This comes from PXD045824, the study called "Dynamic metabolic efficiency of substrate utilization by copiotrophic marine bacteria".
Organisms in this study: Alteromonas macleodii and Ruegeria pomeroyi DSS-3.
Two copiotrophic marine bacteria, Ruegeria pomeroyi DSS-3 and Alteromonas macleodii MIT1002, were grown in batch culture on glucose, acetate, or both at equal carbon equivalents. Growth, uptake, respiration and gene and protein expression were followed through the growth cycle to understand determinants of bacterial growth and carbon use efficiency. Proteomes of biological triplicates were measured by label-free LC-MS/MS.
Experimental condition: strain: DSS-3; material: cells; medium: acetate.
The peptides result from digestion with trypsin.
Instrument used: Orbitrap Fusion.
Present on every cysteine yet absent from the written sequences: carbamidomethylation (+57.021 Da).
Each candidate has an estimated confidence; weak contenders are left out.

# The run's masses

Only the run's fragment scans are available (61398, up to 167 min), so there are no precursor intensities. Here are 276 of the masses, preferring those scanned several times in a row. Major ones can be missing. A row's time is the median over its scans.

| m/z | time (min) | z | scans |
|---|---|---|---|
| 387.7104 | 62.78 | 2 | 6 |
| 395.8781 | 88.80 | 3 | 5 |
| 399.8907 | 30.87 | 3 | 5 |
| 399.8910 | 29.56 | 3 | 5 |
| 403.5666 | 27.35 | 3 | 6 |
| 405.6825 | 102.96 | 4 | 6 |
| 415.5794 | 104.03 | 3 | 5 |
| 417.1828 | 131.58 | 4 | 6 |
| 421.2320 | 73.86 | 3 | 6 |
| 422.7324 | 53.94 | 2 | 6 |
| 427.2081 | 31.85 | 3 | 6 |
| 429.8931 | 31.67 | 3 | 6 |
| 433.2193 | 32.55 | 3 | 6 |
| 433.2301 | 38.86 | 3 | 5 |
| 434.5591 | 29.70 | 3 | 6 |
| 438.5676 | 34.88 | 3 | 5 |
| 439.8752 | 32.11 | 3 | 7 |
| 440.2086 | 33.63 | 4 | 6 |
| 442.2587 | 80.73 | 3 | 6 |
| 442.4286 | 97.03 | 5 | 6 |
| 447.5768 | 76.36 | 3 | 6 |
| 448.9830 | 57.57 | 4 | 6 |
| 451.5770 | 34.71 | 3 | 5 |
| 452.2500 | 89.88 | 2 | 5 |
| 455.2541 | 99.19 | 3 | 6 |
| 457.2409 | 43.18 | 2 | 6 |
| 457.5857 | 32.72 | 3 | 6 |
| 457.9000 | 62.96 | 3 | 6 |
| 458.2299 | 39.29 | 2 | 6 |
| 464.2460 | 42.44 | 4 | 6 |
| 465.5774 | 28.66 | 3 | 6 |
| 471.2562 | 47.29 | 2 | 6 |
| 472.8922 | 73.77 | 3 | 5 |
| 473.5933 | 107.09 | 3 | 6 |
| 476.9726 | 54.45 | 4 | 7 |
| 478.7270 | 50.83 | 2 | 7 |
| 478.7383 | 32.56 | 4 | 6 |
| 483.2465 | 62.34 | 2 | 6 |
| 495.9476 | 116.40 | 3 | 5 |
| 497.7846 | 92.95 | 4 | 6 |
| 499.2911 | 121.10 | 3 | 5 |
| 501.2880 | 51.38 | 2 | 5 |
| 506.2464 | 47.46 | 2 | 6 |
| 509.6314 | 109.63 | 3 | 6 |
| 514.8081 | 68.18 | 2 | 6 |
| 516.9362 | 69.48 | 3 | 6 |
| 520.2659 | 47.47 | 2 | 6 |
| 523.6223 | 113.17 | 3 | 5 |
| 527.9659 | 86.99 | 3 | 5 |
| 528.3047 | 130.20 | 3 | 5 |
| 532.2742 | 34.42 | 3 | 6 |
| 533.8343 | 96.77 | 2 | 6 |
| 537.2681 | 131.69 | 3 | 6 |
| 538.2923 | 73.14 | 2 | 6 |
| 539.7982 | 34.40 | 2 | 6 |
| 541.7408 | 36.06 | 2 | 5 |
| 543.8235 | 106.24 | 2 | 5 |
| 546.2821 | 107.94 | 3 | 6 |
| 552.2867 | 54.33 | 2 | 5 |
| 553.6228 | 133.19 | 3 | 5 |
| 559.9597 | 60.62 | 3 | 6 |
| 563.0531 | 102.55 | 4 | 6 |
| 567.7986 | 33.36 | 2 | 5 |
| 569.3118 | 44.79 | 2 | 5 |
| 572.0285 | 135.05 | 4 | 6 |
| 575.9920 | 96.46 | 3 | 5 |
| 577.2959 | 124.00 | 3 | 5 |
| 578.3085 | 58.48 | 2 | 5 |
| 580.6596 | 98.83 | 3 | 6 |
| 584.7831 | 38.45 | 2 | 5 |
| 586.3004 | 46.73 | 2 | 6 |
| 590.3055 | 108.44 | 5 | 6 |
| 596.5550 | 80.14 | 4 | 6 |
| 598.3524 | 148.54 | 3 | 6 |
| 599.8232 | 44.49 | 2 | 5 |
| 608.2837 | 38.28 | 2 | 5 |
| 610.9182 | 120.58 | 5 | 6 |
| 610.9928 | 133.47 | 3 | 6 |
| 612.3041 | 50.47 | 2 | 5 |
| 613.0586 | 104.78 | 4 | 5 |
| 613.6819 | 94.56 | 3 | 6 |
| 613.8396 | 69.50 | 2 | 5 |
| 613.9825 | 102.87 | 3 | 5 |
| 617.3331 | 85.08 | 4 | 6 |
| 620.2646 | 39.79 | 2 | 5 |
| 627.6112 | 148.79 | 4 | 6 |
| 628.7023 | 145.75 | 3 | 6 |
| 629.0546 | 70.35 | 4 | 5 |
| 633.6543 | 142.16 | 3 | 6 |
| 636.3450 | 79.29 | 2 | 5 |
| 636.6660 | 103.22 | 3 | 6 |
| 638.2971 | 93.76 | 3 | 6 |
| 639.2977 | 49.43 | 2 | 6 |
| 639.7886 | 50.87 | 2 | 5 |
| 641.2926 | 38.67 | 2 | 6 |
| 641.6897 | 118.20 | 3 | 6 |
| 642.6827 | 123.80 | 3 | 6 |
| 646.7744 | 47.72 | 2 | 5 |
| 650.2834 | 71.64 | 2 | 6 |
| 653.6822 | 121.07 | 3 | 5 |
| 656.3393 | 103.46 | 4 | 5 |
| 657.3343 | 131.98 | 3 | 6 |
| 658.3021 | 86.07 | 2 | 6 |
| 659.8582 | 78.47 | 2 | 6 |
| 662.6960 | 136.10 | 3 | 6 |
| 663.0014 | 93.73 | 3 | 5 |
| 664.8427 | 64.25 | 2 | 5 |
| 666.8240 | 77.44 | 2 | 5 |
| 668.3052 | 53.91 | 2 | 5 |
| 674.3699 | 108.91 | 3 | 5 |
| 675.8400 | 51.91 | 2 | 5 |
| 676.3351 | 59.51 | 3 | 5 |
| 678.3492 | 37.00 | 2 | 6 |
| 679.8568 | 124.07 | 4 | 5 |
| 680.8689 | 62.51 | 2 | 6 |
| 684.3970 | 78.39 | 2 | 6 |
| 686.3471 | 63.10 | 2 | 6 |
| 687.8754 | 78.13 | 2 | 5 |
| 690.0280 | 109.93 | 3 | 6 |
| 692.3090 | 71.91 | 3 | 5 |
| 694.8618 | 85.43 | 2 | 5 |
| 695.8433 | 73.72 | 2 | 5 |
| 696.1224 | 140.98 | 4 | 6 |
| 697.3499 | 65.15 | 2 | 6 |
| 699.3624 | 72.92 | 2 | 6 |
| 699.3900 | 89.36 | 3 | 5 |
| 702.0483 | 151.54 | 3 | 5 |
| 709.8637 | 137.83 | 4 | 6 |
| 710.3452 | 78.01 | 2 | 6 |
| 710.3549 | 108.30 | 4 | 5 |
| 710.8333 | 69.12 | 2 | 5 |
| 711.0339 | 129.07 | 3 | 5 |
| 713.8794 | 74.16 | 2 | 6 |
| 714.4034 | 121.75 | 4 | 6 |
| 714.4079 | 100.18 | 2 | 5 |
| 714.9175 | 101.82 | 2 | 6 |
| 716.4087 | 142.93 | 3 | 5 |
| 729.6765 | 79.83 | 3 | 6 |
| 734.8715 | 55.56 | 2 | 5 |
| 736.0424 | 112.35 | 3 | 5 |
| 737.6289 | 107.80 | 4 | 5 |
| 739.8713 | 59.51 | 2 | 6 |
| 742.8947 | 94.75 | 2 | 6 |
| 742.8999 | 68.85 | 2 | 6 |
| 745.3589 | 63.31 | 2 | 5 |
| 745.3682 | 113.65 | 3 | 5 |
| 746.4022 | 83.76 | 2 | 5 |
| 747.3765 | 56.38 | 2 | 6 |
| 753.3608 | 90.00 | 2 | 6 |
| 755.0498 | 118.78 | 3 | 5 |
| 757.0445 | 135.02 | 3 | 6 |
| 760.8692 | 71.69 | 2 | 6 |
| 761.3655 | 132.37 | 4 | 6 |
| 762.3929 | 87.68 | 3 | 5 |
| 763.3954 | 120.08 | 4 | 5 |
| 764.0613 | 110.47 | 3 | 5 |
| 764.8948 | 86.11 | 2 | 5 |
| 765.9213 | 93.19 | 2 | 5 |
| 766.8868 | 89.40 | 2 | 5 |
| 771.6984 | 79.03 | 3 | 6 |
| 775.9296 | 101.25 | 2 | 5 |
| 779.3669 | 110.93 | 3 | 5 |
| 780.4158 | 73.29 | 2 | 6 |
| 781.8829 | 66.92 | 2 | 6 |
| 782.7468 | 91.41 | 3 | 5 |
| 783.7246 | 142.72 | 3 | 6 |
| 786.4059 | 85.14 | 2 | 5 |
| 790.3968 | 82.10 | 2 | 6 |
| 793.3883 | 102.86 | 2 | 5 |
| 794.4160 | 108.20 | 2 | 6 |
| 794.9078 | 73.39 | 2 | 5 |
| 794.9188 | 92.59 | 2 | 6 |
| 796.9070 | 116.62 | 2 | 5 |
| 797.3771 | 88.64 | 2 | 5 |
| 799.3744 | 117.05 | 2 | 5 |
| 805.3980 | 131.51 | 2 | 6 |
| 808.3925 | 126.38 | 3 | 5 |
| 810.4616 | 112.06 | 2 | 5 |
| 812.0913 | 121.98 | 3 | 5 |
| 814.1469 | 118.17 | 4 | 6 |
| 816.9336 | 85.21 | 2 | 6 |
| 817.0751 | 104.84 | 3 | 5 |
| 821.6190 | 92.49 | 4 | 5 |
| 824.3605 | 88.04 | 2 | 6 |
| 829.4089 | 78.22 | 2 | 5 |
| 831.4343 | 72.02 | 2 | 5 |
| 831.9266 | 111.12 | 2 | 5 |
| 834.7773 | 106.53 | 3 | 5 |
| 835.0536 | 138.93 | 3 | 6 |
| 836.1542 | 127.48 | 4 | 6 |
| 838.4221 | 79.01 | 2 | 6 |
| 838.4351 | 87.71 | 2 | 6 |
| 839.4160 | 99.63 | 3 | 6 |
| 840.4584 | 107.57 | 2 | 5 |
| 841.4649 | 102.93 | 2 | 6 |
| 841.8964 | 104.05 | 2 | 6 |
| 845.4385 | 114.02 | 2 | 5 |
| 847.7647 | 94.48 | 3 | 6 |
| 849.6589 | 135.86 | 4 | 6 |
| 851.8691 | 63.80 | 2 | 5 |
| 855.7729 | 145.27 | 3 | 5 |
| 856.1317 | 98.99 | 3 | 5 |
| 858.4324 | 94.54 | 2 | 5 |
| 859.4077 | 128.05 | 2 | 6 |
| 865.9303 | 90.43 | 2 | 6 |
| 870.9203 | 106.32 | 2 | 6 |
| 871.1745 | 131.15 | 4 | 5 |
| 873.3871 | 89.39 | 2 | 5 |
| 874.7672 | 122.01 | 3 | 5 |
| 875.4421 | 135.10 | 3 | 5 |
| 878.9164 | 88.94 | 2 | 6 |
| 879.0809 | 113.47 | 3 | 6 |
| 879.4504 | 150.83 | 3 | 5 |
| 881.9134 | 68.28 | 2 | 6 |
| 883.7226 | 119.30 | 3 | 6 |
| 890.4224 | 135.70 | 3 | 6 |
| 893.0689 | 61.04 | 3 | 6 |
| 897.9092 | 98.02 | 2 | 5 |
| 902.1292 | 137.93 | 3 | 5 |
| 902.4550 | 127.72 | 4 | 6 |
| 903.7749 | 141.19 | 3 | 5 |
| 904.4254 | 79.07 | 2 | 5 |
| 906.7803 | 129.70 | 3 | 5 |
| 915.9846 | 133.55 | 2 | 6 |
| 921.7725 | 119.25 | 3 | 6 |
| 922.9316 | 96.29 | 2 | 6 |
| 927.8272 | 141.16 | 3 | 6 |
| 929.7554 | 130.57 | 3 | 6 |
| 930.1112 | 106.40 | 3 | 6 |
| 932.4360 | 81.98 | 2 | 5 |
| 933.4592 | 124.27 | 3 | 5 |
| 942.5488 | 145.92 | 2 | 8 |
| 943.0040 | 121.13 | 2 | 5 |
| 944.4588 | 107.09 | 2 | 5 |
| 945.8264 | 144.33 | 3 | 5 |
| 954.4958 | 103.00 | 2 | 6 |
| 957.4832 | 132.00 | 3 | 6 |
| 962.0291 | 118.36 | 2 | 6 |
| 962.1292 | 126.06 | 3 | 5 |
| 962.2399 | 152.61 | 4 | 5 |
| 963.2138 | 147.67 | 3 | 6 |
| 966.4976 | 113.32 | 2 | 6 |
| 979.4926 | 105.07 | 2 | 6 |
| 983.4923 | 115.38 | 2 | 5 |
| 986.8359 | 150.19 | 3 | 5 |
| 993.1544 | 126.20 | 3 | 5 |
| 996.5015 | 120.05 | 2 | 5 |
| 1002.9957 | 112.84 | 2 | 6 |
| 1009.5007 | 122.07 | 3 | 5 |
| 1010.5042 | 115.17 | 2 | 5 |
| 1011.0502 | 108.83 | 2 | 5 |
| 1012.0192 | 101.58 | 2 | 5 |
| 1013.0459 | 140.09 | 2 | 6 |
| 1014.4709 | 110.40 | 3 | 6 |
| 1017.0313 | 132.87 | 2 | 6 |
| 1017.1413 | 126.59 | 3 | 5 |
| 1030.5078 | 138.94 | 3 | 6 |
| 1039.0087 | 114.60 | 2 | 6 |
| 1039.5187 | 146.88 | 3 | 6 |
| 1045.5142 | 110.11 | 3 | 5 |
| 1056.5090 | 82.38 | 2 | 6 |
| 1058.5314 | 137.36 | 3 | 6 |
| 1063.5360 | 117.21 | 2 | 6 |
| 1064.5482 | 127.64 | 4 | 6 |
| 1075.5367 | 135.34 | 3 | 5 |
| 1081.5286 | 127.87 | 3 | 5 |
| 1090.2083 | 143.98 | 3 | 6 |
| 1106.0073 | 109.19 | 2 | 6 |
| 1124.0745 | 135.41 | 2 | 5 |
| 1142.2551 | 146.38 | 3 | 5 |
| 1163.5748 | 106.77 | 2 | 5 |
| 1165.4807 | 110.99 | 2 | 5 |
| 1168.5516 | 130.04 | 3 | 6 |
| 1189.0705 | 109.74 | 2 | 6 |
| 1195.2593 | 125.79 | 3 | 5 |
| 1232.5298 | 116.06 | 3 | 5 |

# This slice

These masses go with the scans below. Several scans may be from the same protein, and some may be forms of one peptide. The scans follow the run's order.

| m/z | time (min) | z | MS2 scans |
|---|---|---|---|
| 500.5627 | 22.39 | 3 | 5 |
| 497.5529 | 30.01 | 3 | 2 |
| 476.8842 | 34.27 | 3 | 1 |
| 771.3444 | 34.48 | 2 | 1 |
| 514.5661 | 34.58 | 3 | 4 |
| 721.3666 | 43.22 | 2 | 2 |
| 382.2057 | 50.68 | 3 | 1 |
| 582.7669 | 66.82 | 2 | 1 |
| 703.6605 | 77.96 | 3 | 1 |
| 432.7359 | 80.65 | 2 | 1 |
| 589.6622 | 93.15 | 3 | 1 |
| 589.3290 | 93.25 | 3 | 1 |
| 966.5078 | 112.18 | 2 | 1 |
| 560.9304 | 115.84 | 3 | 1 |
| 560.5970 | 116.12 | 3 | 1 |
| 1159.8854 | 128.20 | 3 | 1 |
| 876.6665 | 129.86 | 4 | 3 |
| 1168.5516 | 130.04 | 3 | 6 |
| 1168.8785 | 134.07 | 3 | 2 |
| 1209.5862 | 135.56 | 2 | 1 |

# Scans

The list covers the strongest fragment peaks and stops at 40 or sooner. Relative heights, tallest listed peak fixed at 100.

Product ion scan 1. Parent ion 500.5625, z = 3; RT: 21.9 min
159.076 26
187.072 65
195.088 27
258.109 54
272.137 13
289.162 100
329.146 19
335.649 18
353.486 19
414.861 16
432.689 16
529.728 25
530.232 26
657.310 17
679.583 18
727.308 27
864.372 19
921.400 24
Candidate sequences:
#1 ADAAIHGHGHEDNR: high, 99%
Source protein: Cytochrome c oxidase subunit 1 (ctaD, Q5LTN0)
Ions assigned: 159.076 = a2 | 187.072 = b2 | 195.088 = int(HG) | 258.109 = b3 | 272.137 = y2-NH3 | 289.162 = y2 | 329.146 = b4 | 335.649 = y5 2+ | 414.861 = y11 3+ | 432.689 = y7 2+ | 529.728 = y9 2+ | 530.232 = y9 2+ isotope | 657.310 = y12 2+ | 727.308 = y6 | 864.372 = y7 | 921.400 = y8

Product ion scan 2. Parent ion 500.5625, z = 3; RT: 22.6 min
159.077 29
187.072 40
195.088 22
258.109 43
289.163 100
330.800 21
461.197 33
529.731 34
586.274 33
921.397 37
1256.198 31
Same precursor as scan 1. Shared peaks include that scan's b2, b3, y2, y8 and y9 2+.
Candidate sequences:
#1 ADAAIHGHGHEDNR: fairly high, 90%
Source protein: Cytochrome c oxidase subunit 1 (ctaD, Q5LTN0)
Ions assigned: 159.077 = a2 | 187.072 = b2 | 195.088 = int(HG) | 258.109 = b3 | 289.163 = y2 | 461.197 = y8 2+ | 529.731 = y9 2+ | 586.274 = y10 2+ | 921.397 = y8

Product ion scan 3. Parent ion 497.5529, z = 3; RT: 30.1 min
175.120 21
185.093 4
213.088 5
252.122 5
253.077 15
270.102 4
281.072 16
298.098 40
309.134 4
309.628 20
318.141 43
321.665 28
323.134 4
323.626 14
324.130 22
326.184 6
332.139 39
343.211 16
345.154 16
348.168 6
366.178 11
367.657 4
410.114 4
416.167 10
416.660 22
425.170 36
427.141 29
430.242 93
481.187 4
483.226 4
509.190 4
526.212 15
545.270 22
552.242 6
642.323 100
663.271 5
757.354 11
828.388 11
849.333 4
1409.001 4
Candidate sequences:
#1 CHEVHADPDSPAR: high, 99%
Source protein: Uncharacterized protein (SPO0300, Q5LX80)
Ions assigned: 175.120 = y1 | 185.093 = int(SP) | 213.088 = int(DP) | 270.102 = a2 | 298.098 = b2 | 321.665 = y6 2+ | 323.134 = b5-H2O 2+ | 324.130 = int(HAD) | 326.184 = y3-NH3 | 332.139 = b5 2+ | 343.211 = y3 | 348.168 = int(HEV-H2O) | 366.178 = int(HEV) | 367.657 = b6 2+ | 416.167 = b7-H2O 2+ | 425.170 = b7 2+ | 427.141 = b3 | 430.242 = y4 | 483.226 = y9 2+ | 526.212 = b4 | 545.270 = y5 | 642.323 = y6 | 663.271 = b5 | 757.354 = y7 | 828.388 = y8 | 849.333 = b7

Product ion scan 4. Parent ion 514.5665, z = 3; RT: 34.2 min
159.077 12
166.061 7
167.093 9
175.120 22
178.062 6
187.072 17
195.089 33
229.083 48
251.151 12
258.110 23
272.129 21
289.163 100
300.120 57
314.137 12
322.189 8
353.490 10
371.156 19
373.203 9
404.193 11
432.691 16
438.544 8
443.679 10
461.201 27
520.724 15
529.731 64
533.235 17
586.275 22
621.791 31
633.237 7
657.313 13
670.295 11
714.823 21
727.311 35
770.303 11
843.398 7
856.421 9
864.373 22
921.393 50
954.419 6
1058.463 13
Against scan 1, the neutral mass is about 42.01 Da heavier. The peaks in common include scan 1's y2, y6, y7, y7 2+, y8, y9 2+ and y12 2+. Moved by the same mass: scan 1's b2 to 229.083, b3 to 300.120, b4 to 371.156.
Candidate sequences:
#1 [Acetyl]-ADAAIHGHGHEDNR: high, 99%
Source protein: Cytochrome c oxidase subunit 1 (ctaD, Q5LTN0)
Ions assigned: 159.077 = int(DA-CO) | 167.093 = int(HG-CO) | 175.120 = y1 | 187.072 = int(DA) | 195.089 = int(HG) | 229.083 = b2 | 251.151 = int(IH) | 258.110 = int(DAA) | 272.129 = a3 | 289.163 = y2 | 300.120 = b3 | 322.189 = int(AIH) | 371.156 = b4 | 404.193 = y3 | 432.691 = y7 2+ | 438.544 = y12 3+ | 461.201 = y8 2+ | 520.724 = y9-H2O 2+ | 529.731 = y9 2+ | 533.235 = y4 | 586.275 = y10 2+ | 621.791 = y11 2+ | 657.313 = y12 2+ | 670.295 = y5 | 714.823 = y13 2+ | 727.311 = y6 | 864.373 = y7 | 921.393 = y8 | 1058.463 = y9

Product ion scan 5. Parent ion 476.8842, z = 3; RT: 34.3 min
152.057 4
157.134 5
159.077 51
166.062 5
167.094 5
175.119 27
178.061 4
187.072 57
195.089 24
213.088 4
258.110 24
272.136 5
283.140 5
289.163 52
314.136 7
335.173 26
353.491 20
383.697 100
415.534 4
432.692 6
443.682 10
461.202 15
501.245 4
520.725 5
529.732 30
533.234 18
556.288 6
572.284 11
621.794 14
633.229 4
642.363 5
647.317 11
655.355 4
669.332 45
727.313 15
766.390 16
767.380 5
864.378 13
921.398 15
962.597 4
Against scan 1, the neutral mass is about 71.03 Da lighter. The peaks in common include that scan's y2, y6, y7, y7 2+, y8 and y9 2+. Shifted by that mass, divided by the ion's charge: that scan's b3 to 187.072 (b2 here), b4 to 258.110 (b3 here), y12 2+ to 621.794 (y11 2+ here).
Candidate sequences:
#1 DAAIHGHGHEDNR: high, 99%
Source protein: Cytochrome c oxidase subunit 1 (ctaD, Q5LTN0)
Ions assigned: 159.077 = a2 | 167.094 = int(HG-CO) | 175.119 = y1 | 187.072 = b2 | 195.089 = int(HG) | 258.110 = b3 | 272.136 = y2-NH3 | 283.140 = b6 2+ | 289.163 = y2 | 432.692 = y7 2+ | 461.202 = y8 2+ | 520.725 = y9-H2O 2+ | 529.732 = y9 2+ | 533.234 = y4 | 621.794 = y11 2+ | 727.313 = y6 | 864.378 = y7 | 921.398 = y8

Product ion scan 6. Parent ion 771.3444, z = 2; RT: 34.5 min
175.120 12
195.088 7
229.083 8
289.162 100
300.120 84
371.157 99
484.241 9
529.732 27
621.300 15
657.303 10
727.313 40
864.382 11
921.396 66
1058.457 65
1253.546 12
Same neutral mass as scan 4, at another charge and at about the same time. The peaks in common include scan 4's y1, y2, y6, y7, y8, y9, y9 2+ and y12 2+.
Candidate sequences:
#1 [Acetyl]-ADAAIHGHGHEDNR: high, 99%
Source protein: Cytochrome c oxidase subunit 1 (ctaD, Q5LTN0)
Ions assigned: 175.120 = y1 | 195.088 = int(HG) | 229.083 = b2 | 289.162 = y2 | 300.120 = b3 | 371.157 = b4 | 484.241 = b5 | 529.732 = y9 2+ | 621.300 = b6 | 657.303 = y12 2+ | 727.313 = y6 | 864.382 = y7 | 921.396 = y8 | 1058.457 = y9 | 1253.546 = b12

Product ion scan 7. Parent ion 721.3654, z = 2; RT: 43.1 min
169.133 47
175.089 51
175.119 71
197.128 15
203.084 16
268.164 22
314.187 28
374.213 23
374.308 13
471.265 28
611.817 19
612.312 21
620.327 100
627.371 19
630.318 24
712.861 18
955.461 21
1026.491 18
Candidate sequences:
#1 AMPVATEDRPAQR: fairly high, 90%
Source protein: Uncharacterized protein (SPO0300, Q5LX80)
Ions assigned: 169.133 = int(PV-CO) | 175.089 = a2 | 175.119 = y1 | 197.128 = int(PV) | 203.084 = b2 | 268.164 = int(PVA) | 374.213 = y3 | 471.265 = y4 | 611.817 = y11-NH3 2+ | 620.327 = y11 2+ | 627.371 = y5 | 955.461 = y8-NH3 | 1026.491 = y9-NH3

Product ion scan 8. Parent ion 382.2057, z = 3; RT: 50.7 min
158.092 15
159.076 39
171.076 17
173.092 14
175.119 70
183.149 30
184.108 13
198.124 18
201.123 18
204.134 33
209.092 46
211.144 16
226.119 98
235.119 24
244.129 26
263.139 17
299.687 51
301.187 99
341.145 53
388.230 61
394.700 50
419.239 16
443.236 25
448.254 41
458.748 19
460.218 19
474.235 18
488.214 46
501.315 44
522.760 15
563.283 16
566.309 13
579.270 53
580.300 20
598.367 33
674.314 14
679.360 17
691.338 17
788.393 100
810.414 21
Candidate sequences:
#1 LDKPQDFPGK: high, 99%
Source protein: Aminomethyl transferase family protein (SPO3400, Q5LN12)
Ions assigned: 201.123 = a2 | 204.134 = y2 | 301.187 = y3 | 341.145 = int(PQD) | 394.700 = y7 2+ | 448.254 = y4 | 458.748 = y8 2+ | 488.214 = int(PQDF) | 563.283 = y5 | 674.314 = y6-NH3 | 691.338 = y6 | 788.393 = y7

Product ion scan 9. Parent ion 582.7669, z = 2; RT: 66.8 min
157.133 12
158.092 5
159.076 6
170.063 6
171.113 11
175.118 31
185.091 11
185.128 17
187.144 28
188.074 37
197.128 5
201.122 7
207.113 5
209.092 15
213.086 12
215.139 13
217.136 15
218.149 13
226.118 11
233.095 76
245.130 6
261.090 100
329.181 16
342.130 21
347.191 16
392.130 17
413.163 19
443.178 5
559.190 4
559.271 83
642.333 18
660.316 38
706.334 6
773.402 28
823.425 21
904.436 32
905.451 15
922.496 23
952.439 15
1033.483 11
Candidate sequences:
#1 MEMLTPDEAK: high, 99%
Source protein: Aminomethyl transferase family protein (SPO3400, Q5LN12)
Ions assigned: 185.091 = int(PD-CO) | 187.144 = int(LT-CO) | 197.128 = int(LT-H2O) | 201.122 = y2-NH3 | 213.086 = int(PD) | 215.139 = int(LT) | 217.136 = int(ML-CO) | 218.149 = y2 | 233.095 = a2 | 245.130 = int(ML) | 261.090 = b2 | 329.181 = y3-H2O | 342.130 = int(PDE) | 347.191 = y3 | 392.130 = b3 | 413.163 = int(PDEA) | 443.178 = int(TPDE) | 559.271 = y5 | 660.316 = y6 | 773.402 = y7 | 904.436 = y8 | 1033.483 = y9

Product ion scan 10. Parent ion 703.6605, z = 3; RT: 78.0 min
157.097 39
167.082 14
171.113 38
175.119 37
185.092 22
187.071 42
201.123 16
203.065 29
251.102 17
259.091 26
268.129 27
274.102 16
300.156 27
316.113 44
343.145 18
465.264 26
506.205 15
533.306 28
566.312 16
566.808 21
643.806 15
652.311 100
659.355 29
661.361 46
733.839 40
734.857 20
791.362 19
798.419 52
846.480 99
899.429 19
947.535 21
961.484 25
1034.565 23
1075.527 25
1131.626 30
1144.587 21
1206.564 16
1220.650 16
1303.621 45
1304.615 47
Candidate sequences:
#1 LGEEVDYPMNYHQTGSIR: high, 99%
Source protein: Aminomethyl transferase family protein (SPO3400, Q5LN12)
Ions assigned: 171.113 = b2 | 175.119 = y1 | 187.071 = int(GE) | 201.123 = int(SI) | 259.091 = int(EE) | 300.156 = b3 | 316.113 = int(GEE) | 343.145 = int(PMN) | 506.205 = int(YPMN) | 533.306 = y5 | 643.806 = y11-NH3 2+ | 652.311 = y11 2+ | 661.361 = y6 | 733.839 = y12 2+ | 791.362 = y13 2+ | 798.419 = y7 | 961.484 = y8 | 1075.527 = y9 | 1206.564 = y10 | 1303.621 = y11 | 1304.615 = y11 isotope
Probable co-eluting peptide: SDAPSTPYQVLAR (2+), giving 203.065 = b2 | 274.102 = b3 | 846.480 = y7 | 947.535 = y8 | 1034.565 = y9

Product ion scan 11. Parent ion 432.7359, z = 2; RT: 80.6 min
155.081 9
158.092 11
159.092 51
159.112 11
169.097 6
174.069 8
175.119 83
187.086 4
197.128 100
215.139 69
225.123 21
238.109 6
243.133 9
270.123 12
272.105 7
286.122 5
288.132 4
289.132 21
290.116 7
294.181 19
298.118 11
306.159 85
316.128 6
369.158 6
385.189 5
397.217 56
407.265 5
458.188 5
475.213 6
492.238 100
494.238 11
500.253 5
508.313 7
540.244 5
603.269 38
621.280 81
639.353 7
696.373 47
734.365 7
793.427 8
Candidate sequences:
#1 APGMTLFK: high, 99%
Source protein: Cytochrome c oxidase subunit 1 (ctaD, Q5LTN0)
Ions assigned: 169.097 = b2 | 294.181 = y2 | 397.217 = y7 2+ | 407.265 = y3 | 508.313 = y4 | 639.353 = y5 | 696.373 = y6 | 793.427 = y7

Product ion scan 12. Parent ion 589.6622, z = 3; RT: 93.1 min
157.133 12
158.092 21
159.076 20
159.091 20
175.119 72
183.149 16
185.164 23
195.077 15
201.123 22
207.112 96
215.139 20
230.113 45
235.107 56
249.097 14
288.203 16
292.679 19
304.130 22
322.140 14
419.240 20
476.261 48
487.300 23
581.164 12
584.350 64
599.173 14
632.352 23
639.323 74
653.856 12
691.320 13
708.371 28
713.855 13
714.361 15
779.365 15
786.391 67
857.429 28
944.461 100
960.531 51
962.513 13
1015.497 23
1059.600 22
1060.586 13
Candidate sequences:
#1 TQLVQHVSQLNVMLR picked at isotope +1: fairly high, 95%
Source protein: Uncharacterized protein (SPO0300, Q5LX80)
Ions assigned: 158.092 = y1-NH3 | 175.119 = y1 | 230.113 = b2 | 288.203 = y2 | 419.240 = y3 | 632.352 = y5 | 653.856 = y11-H2O 2+ | 960.531 = y8 | 1059.600 = y9

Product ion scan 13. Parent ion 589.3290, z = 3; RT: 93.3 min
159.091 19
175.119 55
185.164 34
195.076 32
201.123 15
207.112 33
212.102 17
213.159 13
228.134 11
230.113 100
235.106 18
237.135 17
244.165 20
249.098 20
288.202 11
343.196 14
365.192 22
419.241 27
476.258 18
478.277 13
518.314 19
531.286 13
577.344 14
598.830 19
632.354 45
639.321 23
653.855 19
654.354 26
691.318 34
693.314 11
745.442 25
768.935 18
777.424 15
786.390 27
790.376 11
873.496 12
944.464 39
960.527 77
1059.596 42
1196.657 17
Candidate sequences:
#1 TQLVQHVSQLNVMLR: high, 99%
Source protein: Uncharacterized protein (SPO0300, Q5LX80)
Ions assigned: 175.119 = y1 | 185.164 = int(LV-CO) | 212.102 = b2-H2O | 213.159 = int(LV) | 228.134 = int(VQ) | 230.113 = b2 | 237.135 = int(HV) | 288.202 = y2 | 343.196 = b3 | 365.192 = int(VQH) | 419.241 = y3 | 478.277 = int(LVQH) | 518.314 = y4 | 598.830 = y10 2+ | 632.354 = y5 | 653.855 = y11-H2O 2+ | 654.354 = y11-H2O 2+ isotope | 745.442 = y6 | 768.935 = y13 2+ | 873.496 = y7 | 960.527 = y8 | 1059.596 = y9 | 1196.657 = y10

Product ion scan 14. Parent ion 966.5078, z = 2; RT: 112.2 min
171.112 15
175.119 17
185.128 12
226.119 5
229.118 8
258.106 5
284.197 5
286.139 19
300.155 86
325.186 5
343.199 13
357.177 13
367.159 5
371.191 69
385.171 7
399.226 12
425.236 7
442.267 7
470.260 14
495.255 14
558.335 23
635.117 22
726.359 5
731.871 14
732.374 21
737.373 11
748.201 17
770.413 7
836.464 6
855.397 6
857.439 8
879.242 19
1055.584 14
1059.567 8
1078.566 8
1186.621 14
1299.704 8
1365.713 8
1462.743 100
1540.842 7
Candidate sequences:
#1 ADLAVPGTELEVEIYGQK: fairly high, 90%
Source protein: Aminomethyl transferase family protein (SPO3400, Q5LN12)
Ions assigned: 171.112 = int(AV) | 185.128 = int(LA) | 229.118 = int(DL) | 284.197 = int(LAV) | 300.155 = b3 | 325.186 = int(AVPG) | 343.199 = a4 | 371.191 = b4 | 385.171 = int(PGTE) | 399.226 = int(DLAV) | 442.267 = a5 | 470.260 = b5 | 495.255 = y4 | 731.871 = y13 2+ | 732.374 = y13 2+ isotope | 737.373 = y6 | 1078.566 = y9 | 1462.743 = y13

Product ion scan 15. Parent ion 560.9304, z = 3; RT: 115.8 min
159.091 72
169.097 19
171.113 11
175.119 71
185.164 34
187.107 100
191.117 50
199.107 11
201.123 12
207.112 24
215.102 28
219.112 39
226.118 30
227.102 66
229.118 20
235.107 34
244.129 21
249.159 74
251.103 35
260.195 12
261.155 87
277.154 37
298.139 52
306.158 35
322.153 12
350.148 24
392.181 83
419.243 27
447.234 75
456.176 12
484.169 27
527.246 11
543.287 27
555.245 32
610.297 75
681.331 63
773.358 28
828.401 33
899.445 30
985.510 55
Candidate sequences:
#1 YIDYPEAFAYWNK picked at isotope +1: high, 99%
Source protein: Cytochrome c oxidase subunit 1 (ctaD, Q5LTN0)
Ions assigned: 159.091 = immonium W | 191.117 = int(AF-CO) | 199.107 = int(PE-CO) | 201.123 = int(ID-CO) | 207.112 = int(AY-CO) | 219.112 = int(AF) | 227.102 = int(PE) | 229.118 = int(ID) | 235.107 = int(AY) | 244.129 = y2-NH3 | 249.159 = a2 | 261.155 = y2 | 277.154 = b2 | 298.139 = int(PEA) | 322.153 = int(YW-CO) | 350.148 = int(YW) | 392.181 = b3 | 447.234 = y3 | 527.246 = a4 | 555.245 = b4 | 610.297 = y4 | 681.331 = y5 | 828.401 = y6 | 899.445 = y7

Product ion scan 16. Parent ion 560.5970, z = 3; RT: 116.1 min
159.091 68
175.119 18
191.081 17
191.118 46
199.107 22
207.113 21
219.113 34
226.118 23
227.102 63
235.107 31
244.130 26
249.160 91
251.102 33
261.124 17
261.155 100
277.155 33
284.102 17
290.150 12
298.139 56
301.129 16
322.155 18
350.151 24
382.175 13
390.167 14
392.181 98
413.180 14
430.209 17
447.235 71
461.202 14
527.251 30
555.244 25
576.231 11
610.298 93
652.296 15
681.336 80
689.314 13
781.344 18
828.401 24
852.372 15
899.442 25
Candidate sequences:
#1 YIDYPEAFAYWNK: high, 99%
Source protein: Cytochrome c oxidase subunit 1 (ctaD, Q5LTN0)
Ions assigned: 159.091 = immonium W | 191.118 = int(AF-CO) | 199.107 = int(PE-CO) | 207.113 = int(AY-CO) | 219.113 = int(AF) | 227.102 = int(PE) | 235.107 = int(AY) | 244.130 = y2-NH3 | 249.160 = a2 | 261.124 = int(YP) | 261.155 = y2 | 277.155 = b2 | 290.150 = int(AFA) | 298.139 = int(PEA) | 301.129 = int(WN) | 322.155 = int(YW-CO) | 350.151 = int(YW) | 382.175 = int(FAY) | 390.167 = int(YPE) | 392.181 = b3 | 430.209 = y3-NH3 | 447.235 = y3 | 461.202 = int(YPEA) | 527.251 = a4 | 555.244 = b4 | 610.298 = y4 | 652.296 = b5 | 681.336 = y5 | 781.344 = b6 | 828.401 = y6 | 852.372 = b7 | 899.442 = y7

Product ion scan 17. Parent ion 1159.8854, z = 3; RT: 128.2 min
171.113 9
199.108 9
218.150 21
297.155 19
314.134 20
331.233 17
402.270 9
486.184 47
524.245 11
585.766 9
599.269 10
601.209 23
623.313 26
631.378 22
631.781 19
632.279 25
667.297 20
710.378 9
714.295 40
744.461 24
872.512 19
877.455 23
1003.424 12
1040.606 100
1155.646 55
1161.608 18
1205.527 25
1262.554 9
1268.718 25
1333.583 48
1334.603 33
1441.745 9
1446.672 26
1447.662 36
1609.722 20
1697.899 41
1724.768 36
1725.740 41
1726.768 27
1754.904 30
Candidate sequences:
#1 YPFLETHDMAGALYDPTDGDIDPAQLTQALAK: fairly high, 90%
Source protein: Aminomethyl transferase family protein (SPO3400, Q5LN12)
Ions assigned: 171.113 = int(PT-CO) | 199.108 = int(PT) | 218.150 = y2 | 297.155 = int(PAQ) | 314.134 = int(DPT) | 331.233 = y3 | 402.270 = y4 | 486.184 = int(PTDGD) | 599.269 = int(PTDGDI) | 631.378 = y6 | 631.781 = b11 2+ | 632.279 = b11 2+ isotope | 667.297 = b12 2+ | 744.461 = y7 | 872.512 = y8 | 877.455 = y17 2+ | 1040.606 = y10 | 1155.646 = y11 | 1205.527 = b10 | 1262.554 = b11 | 1268.718 = y12 | 1333.583 = b12 | 1446.672 = b13 | 1609.722 = b14 | 1724.768 = b15

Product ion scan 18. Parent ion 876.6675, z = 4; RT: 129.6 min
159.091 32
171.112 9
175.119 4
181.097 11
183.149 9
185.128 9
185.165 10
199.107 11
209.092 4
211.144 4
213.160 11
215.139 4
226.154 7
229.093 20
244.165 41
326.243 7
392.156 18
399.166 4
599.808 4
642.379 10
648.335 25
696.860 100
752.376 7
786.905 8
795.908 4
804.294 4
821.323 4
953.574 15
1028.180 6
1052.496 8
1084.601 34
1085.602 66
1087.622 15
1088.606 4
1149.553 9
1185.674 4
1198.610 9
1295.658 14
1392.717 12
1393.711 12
Candidate sequences:
#1 NNYWNEYADTLEWTLPTPPPEHTFETLPK: fairly high, 90%
Source protein: Cytochrome c oxidase subunit 1 (ctaD, Q5LTN0)
Ions assigned: 159.091 = immonium W | 171.112 = int(PT-CO) | 181.097 = int(PT-H2O) | 183.149 = int(LP-CO) | 199.107 = int(PT) | 211.144 = int(LP) | 215.139 = int(TL) | 226.154 = y2-H2O | 229.093 = b2 | 244.165 = y2 | 392.156 = b3 | 599.808 = y10 2+ | 648.335 = y11 2+ | 696.860 = y12 2+ | 786.905 = y14-H2O 2+ | 795.908 = y14 2+ | 804.294 = b6-NH3 | 821.323 = b6 | 1198.610 = y10 | 1295.658 = y11 | 1392.717 = y12 | 1393.711 = y12 isotope

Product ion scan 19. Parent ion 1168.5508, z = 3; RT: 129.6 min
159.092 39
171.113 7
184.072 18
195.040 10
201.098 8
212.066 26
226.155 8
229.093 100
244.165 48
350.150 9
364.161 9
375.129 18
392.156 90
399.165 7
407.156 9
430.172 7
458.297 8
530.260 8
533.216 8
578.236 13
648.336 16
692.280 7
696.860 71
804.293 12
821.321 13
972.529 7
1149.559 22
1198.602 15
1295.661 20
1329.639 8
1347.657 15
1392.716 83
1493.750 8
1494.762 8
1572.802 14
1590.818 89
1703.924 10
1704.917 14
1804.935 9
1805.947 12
Same neutral mass as scan 18, in a different charge state and at about the same time. Shared peaks include scan 18's b3, b6, y2, y10, y11, y11 2+, y12 and y12 2+.
Candidate sequences:
#1 NNYWNEYADTLEWTLPTPPPEHTFETLPK: high, 99%
Source protein: Cytochrome c oxidase subunit 1 (ctaD, Q5LTN0)
Ions assigned: 159.092 = immonium W | 201.098 = a2 | 212.066 = b2-NH3 | 226.155 = y2-H2O | 229.093 = b2 | 244.165 = y2 | 350.150 = int(YW) | 364.161 = a3 | 375.129 = b3-NH3 | 392.156 = b3 | 407.156 = int(NEY) | 430.172 = int(WNE) | 458.297 = y4 | 530.260 = int(TLEW) | 578.236 = b4 | 648.336 = y11 2+ | 692.280 = b5 | 696.860 = y12 2+ | 804.293 = b6-NH3 | 821.321 = b6 | 1198.602 = y10 | 1295.661 = y11 | 1392.716 = y12 | 1493.750 = y13 | 1494.762 = y13 isotope | 1572.802 = y14-H2O | 1590.818 = y14 | 1804.935 = y16 | 1805.947 = y16 isotope

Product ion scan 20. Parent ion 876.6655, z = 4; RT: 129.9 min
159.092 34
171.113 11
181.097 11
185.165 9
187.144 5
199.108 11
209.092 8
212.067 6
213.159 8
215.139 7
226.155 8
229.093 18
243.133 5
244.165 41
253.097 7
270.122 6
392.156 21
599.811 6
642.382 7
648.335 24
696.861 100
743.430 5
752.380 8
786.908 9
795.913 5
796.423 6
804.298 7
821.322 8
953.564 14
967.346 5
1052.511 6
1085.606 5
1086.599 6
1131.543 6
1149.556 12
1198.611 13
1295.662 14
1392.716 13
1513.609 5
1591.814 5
Same neutral mass as scan 19, at another charge and at about the same time. Recurring here: scan 19's b3, b6, y2, y10, y11, y11 2+, y12 and y12 2+.
Candidate sequences:
#1 NNYWNEYADTLEWTLPTPPPEHTFETLPK: fairly high, 90%
Source protein: Cytochrome c oxidase subunit 1 (ctaD, Q5LTN0)
Ions assigned: 159.092 = immonium W | 171.113 = int(PT-CO) | 181.097 = int(PT-H2O) | 187.144 = int(TL-CO) | 199.108 = int(PT) | 212.067 = b2-NH3 | 215.139 = int(TL) | 226.155 = y2-H2O | 229.093 = b2 | 243.133 = int(LE) | 244.165 = y2 | 392.156 = b3 | 599.811 = y10 2+ | 648.335 = y11 2+ | 696.861 = y12 2+ | 786.908 = y14-H2O 2+ | 795.913 = y14 2+ | 804.298 = b6-NH3 | 821.322 = b6 | 1198.611 = y10 | 1295.662 = y11 | 1392.716 = y12

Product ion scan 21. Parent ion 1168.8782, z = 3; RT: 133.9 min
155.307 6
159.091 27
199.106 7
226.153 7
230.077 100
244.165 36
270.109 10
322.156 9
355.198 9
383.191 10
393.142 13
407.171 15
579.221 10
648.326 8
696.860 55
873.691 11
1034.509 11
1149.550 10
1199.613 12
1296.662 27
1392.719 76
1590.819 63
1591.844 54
Compared with scan 18, the neutral mass is about 0.97 Da heavier. Shared peaks include that scan's y2, y12 and y12 2+.
Candidate sequences:
#1 N[Deamidated]NYWNEYADTLEWTLPTPPPEHTFETLPK: low, 55%
#2 NN[Deamidated]YWNEYADTLEWTLPTPPPEHTFETLPK: very low, 35%
The peaks do not settle the modification site.
Source protein: Cytochrome c oxidase subunit 1 (ctaD, Q5LTN0)
Ions assigned (best match): 159.091 = immonium W | 199.106 = int(PT) | 230.077 = b2 | 244.165 = y2 | 393.142 = b3 | 579.221 = b4 | 696.860 = y12 2+ | 1392.719 = y12 | 1590.819 = y14

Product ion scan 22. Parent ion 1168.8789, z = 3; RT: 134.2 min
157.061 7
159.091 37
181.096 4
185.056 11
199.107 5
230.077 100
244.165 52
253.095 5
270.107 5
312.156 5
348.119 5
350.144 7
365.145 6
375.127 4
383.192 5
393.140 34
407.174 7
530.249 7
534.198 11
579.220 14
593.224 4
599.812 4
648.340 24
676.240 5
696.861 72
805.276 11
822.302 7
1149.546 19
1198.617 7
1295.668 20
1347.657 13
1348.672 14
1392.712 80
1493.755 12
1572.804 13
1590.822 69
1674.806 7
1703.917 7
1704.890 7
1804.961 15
Relative to scan 18, this peptide measures about 0.97 Da heavier. Recurring here: scan 18's y2, y10, y10 2+, y11, y11 2+, y12 and y12 2+. Shifted by that mass: scan 18's b3 to 393.140, b6 to 822.302.
Candidate sequences:
#1 NN[Deamidated]YWNEYADTLEWTLPTPPPEHTFETLPK: low, 55%
#2 N[Deamidated]NYWNEYADTLEWTLPTPPPEHTFETLPK: very low, 35%
The peaks do not settle the modification site.
Source protein: Cytochrome c oxidase subunit 1 (ctaD, Q5LTN0)
Ions assigned (best match): 159.091 = immonium W | 181.096 = int(PT-H2O) | 199.107 = int(PT) | 230.077 = b2 | 244.165 = y2 | 365.145 = a3 | 375.127 = b3-H2O | 393.140 = b3 | 579.220 = b4 | 599.812 = y10 2+ | 648.340 = y11 2+ | 676.240 = b5-NH3 | 696.861 = y12 2+ | 805.276 = b6-NH3 | 822.302 = b6 | 1198.617 = y10 | 1295.668 = y11 | 1392.712 = y12 | 1493.755 = y13 | 1572.804 = y14-H2O | 1590.822 = y14 | 1703.917 = y15 | 1804.961 = y16

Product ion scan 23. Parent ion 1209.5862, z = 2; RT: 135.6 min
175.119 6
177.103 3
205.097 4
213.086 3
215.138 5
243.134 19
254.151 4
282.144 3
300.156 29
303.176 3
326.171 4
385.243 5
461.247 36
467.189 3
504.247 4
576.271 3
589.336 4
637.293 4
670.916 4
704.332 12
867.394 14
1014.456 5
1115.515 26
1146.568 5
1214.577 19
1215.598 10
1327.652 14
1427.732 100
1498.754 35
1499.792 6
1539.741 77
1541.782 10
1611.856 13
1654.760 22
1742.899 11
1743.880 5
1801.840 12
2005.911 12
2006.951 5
Candidate sequences:
#1 IEGIGFFDPDIVTFYGADGTGAR: high, 99%
Source protein: Uncharacterized protein (SPO0300, Q5LX80)
Ions assigned: 175.119 = y1 | 177.103 = int(GF-CO) | 205.097 = int(GF) | 213.086 = int(DP) | 215.138 = a2 | 243.134 = b2 | 282.144 = b3-H2O | 300.156 = b3 | 303.176 = y3 | 326.171 = int(PDI) | 461.247 = y5 | 467.189 = int(GFFD) | 576.271 = y6 | 704.332 = y8 | 867.394 = y9 | 1014.456 = y10 | 1115.515 = y11 | 1214.577 = y12 | 1327.652 = y13 | 1539.741 = y15 | 1654.760 = y16 | 1801.840 = y17 | 2005.911 = y19

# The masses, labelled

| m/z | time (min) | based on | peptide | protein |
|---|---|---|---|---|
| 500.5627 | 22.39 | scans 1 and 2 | ADAAIHGHGHEDNR | ctaD |
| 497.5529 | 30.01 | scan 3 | CHEVHADPDSPAR | Uncharacterized protein (Q5LX80) |
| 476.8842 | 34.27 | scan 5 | DAAIHGHGHEDNR | ctaD |
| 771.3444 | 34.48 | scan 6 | [Acetyl]-ADAAIHGHGHEDNR | ctaD |
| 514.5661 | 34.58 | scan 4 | [Acetyl]-ADAAIHGHGHEDNR | ctaD |
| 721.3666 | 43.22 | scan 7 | AMPVATEDRPAQR | Uncharacterized protein (Q5LX80) |
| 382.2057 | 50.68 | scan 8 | LDKPQDFPGK | Aminomethyl transferase family protein (Q5LN12) |
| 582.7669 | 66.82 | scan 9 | MEMLTPDEAK | Aminomethyl transferase family protein (Q5LN12) |
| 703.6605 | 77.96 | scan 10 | LGEEVDYPMNYHQTGSIR | Aminomethyl transferase family protein (Q5LN12) |
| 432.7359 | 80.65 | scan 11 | APGMTLFK | ctaD |
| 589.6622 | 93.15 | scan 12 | TQLVQHVSQLNVMLR picked at isotope +1 | Uncharacterized protein (Q5LX80) |
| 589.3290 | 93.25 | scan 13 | TQLVQHVSQLNVMLR | Uncharacterized protein (Q5LX80) |
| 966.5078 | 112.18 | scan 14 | ADLAVPGTELEVEIYGQK | Aminomethyl transferase family protein (Q5LN12) |
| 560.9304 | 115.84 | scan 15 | YIDYPEAFAYWNK picked at isotope +1 | ctaD |
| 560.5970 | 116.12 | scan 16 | YIDYPEAFAYWNK | ctaD |
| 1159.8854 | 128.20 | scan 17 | YPFLETHDMAGALYDPTDGDIDPAQLTQALAK | Aminomethyl transferase family protein (Q5LN12) |
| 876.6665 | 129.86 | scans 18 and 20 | NNYWNEYADTLEWTLPTPPPEHTFETLPK | ctaD |
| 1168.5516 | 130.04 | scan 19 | NNYWNEYADTLEWTLPTPPPEHTFETLPK | ctaD |
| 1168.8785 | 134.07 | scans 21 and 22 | N[Deamidated]NYWNEYADTLEWTLPTPPPEHTFETLPK (site uncertain) | ctaD |
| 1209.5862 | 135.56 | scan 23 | IEGIGFFDPDIVTFYGADGTGAR | Uncharacterized protein (Q5LX80) |

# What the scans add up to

- Scans 1, 2, 4, 5, 6, 11, 15, 16, 18, 19, 20, 21 and 22: 5 peptides of Cytochrome c oxidase subunit 1 (ctaD, Q5LTN0). These scans cover residues 2-15, 203-210, 469-481 and 514-542 of its 552 residues.
- Scans 3, 7, 12, 13 and 23: 4 peptides of Uncharacterized protein (SPO0300, Q5LX80). These scans cover residues 21-33 and 89-139 of its 151 residues.
- Scans 8, 9, 10, 14 and 17: 5 peptides of Aminomethyl transferase family protein (SPO3400, Q5LN12). These scans cover residues 77-94, 119-128, 131-162, 705-714 and 777-794 of its 815 residues.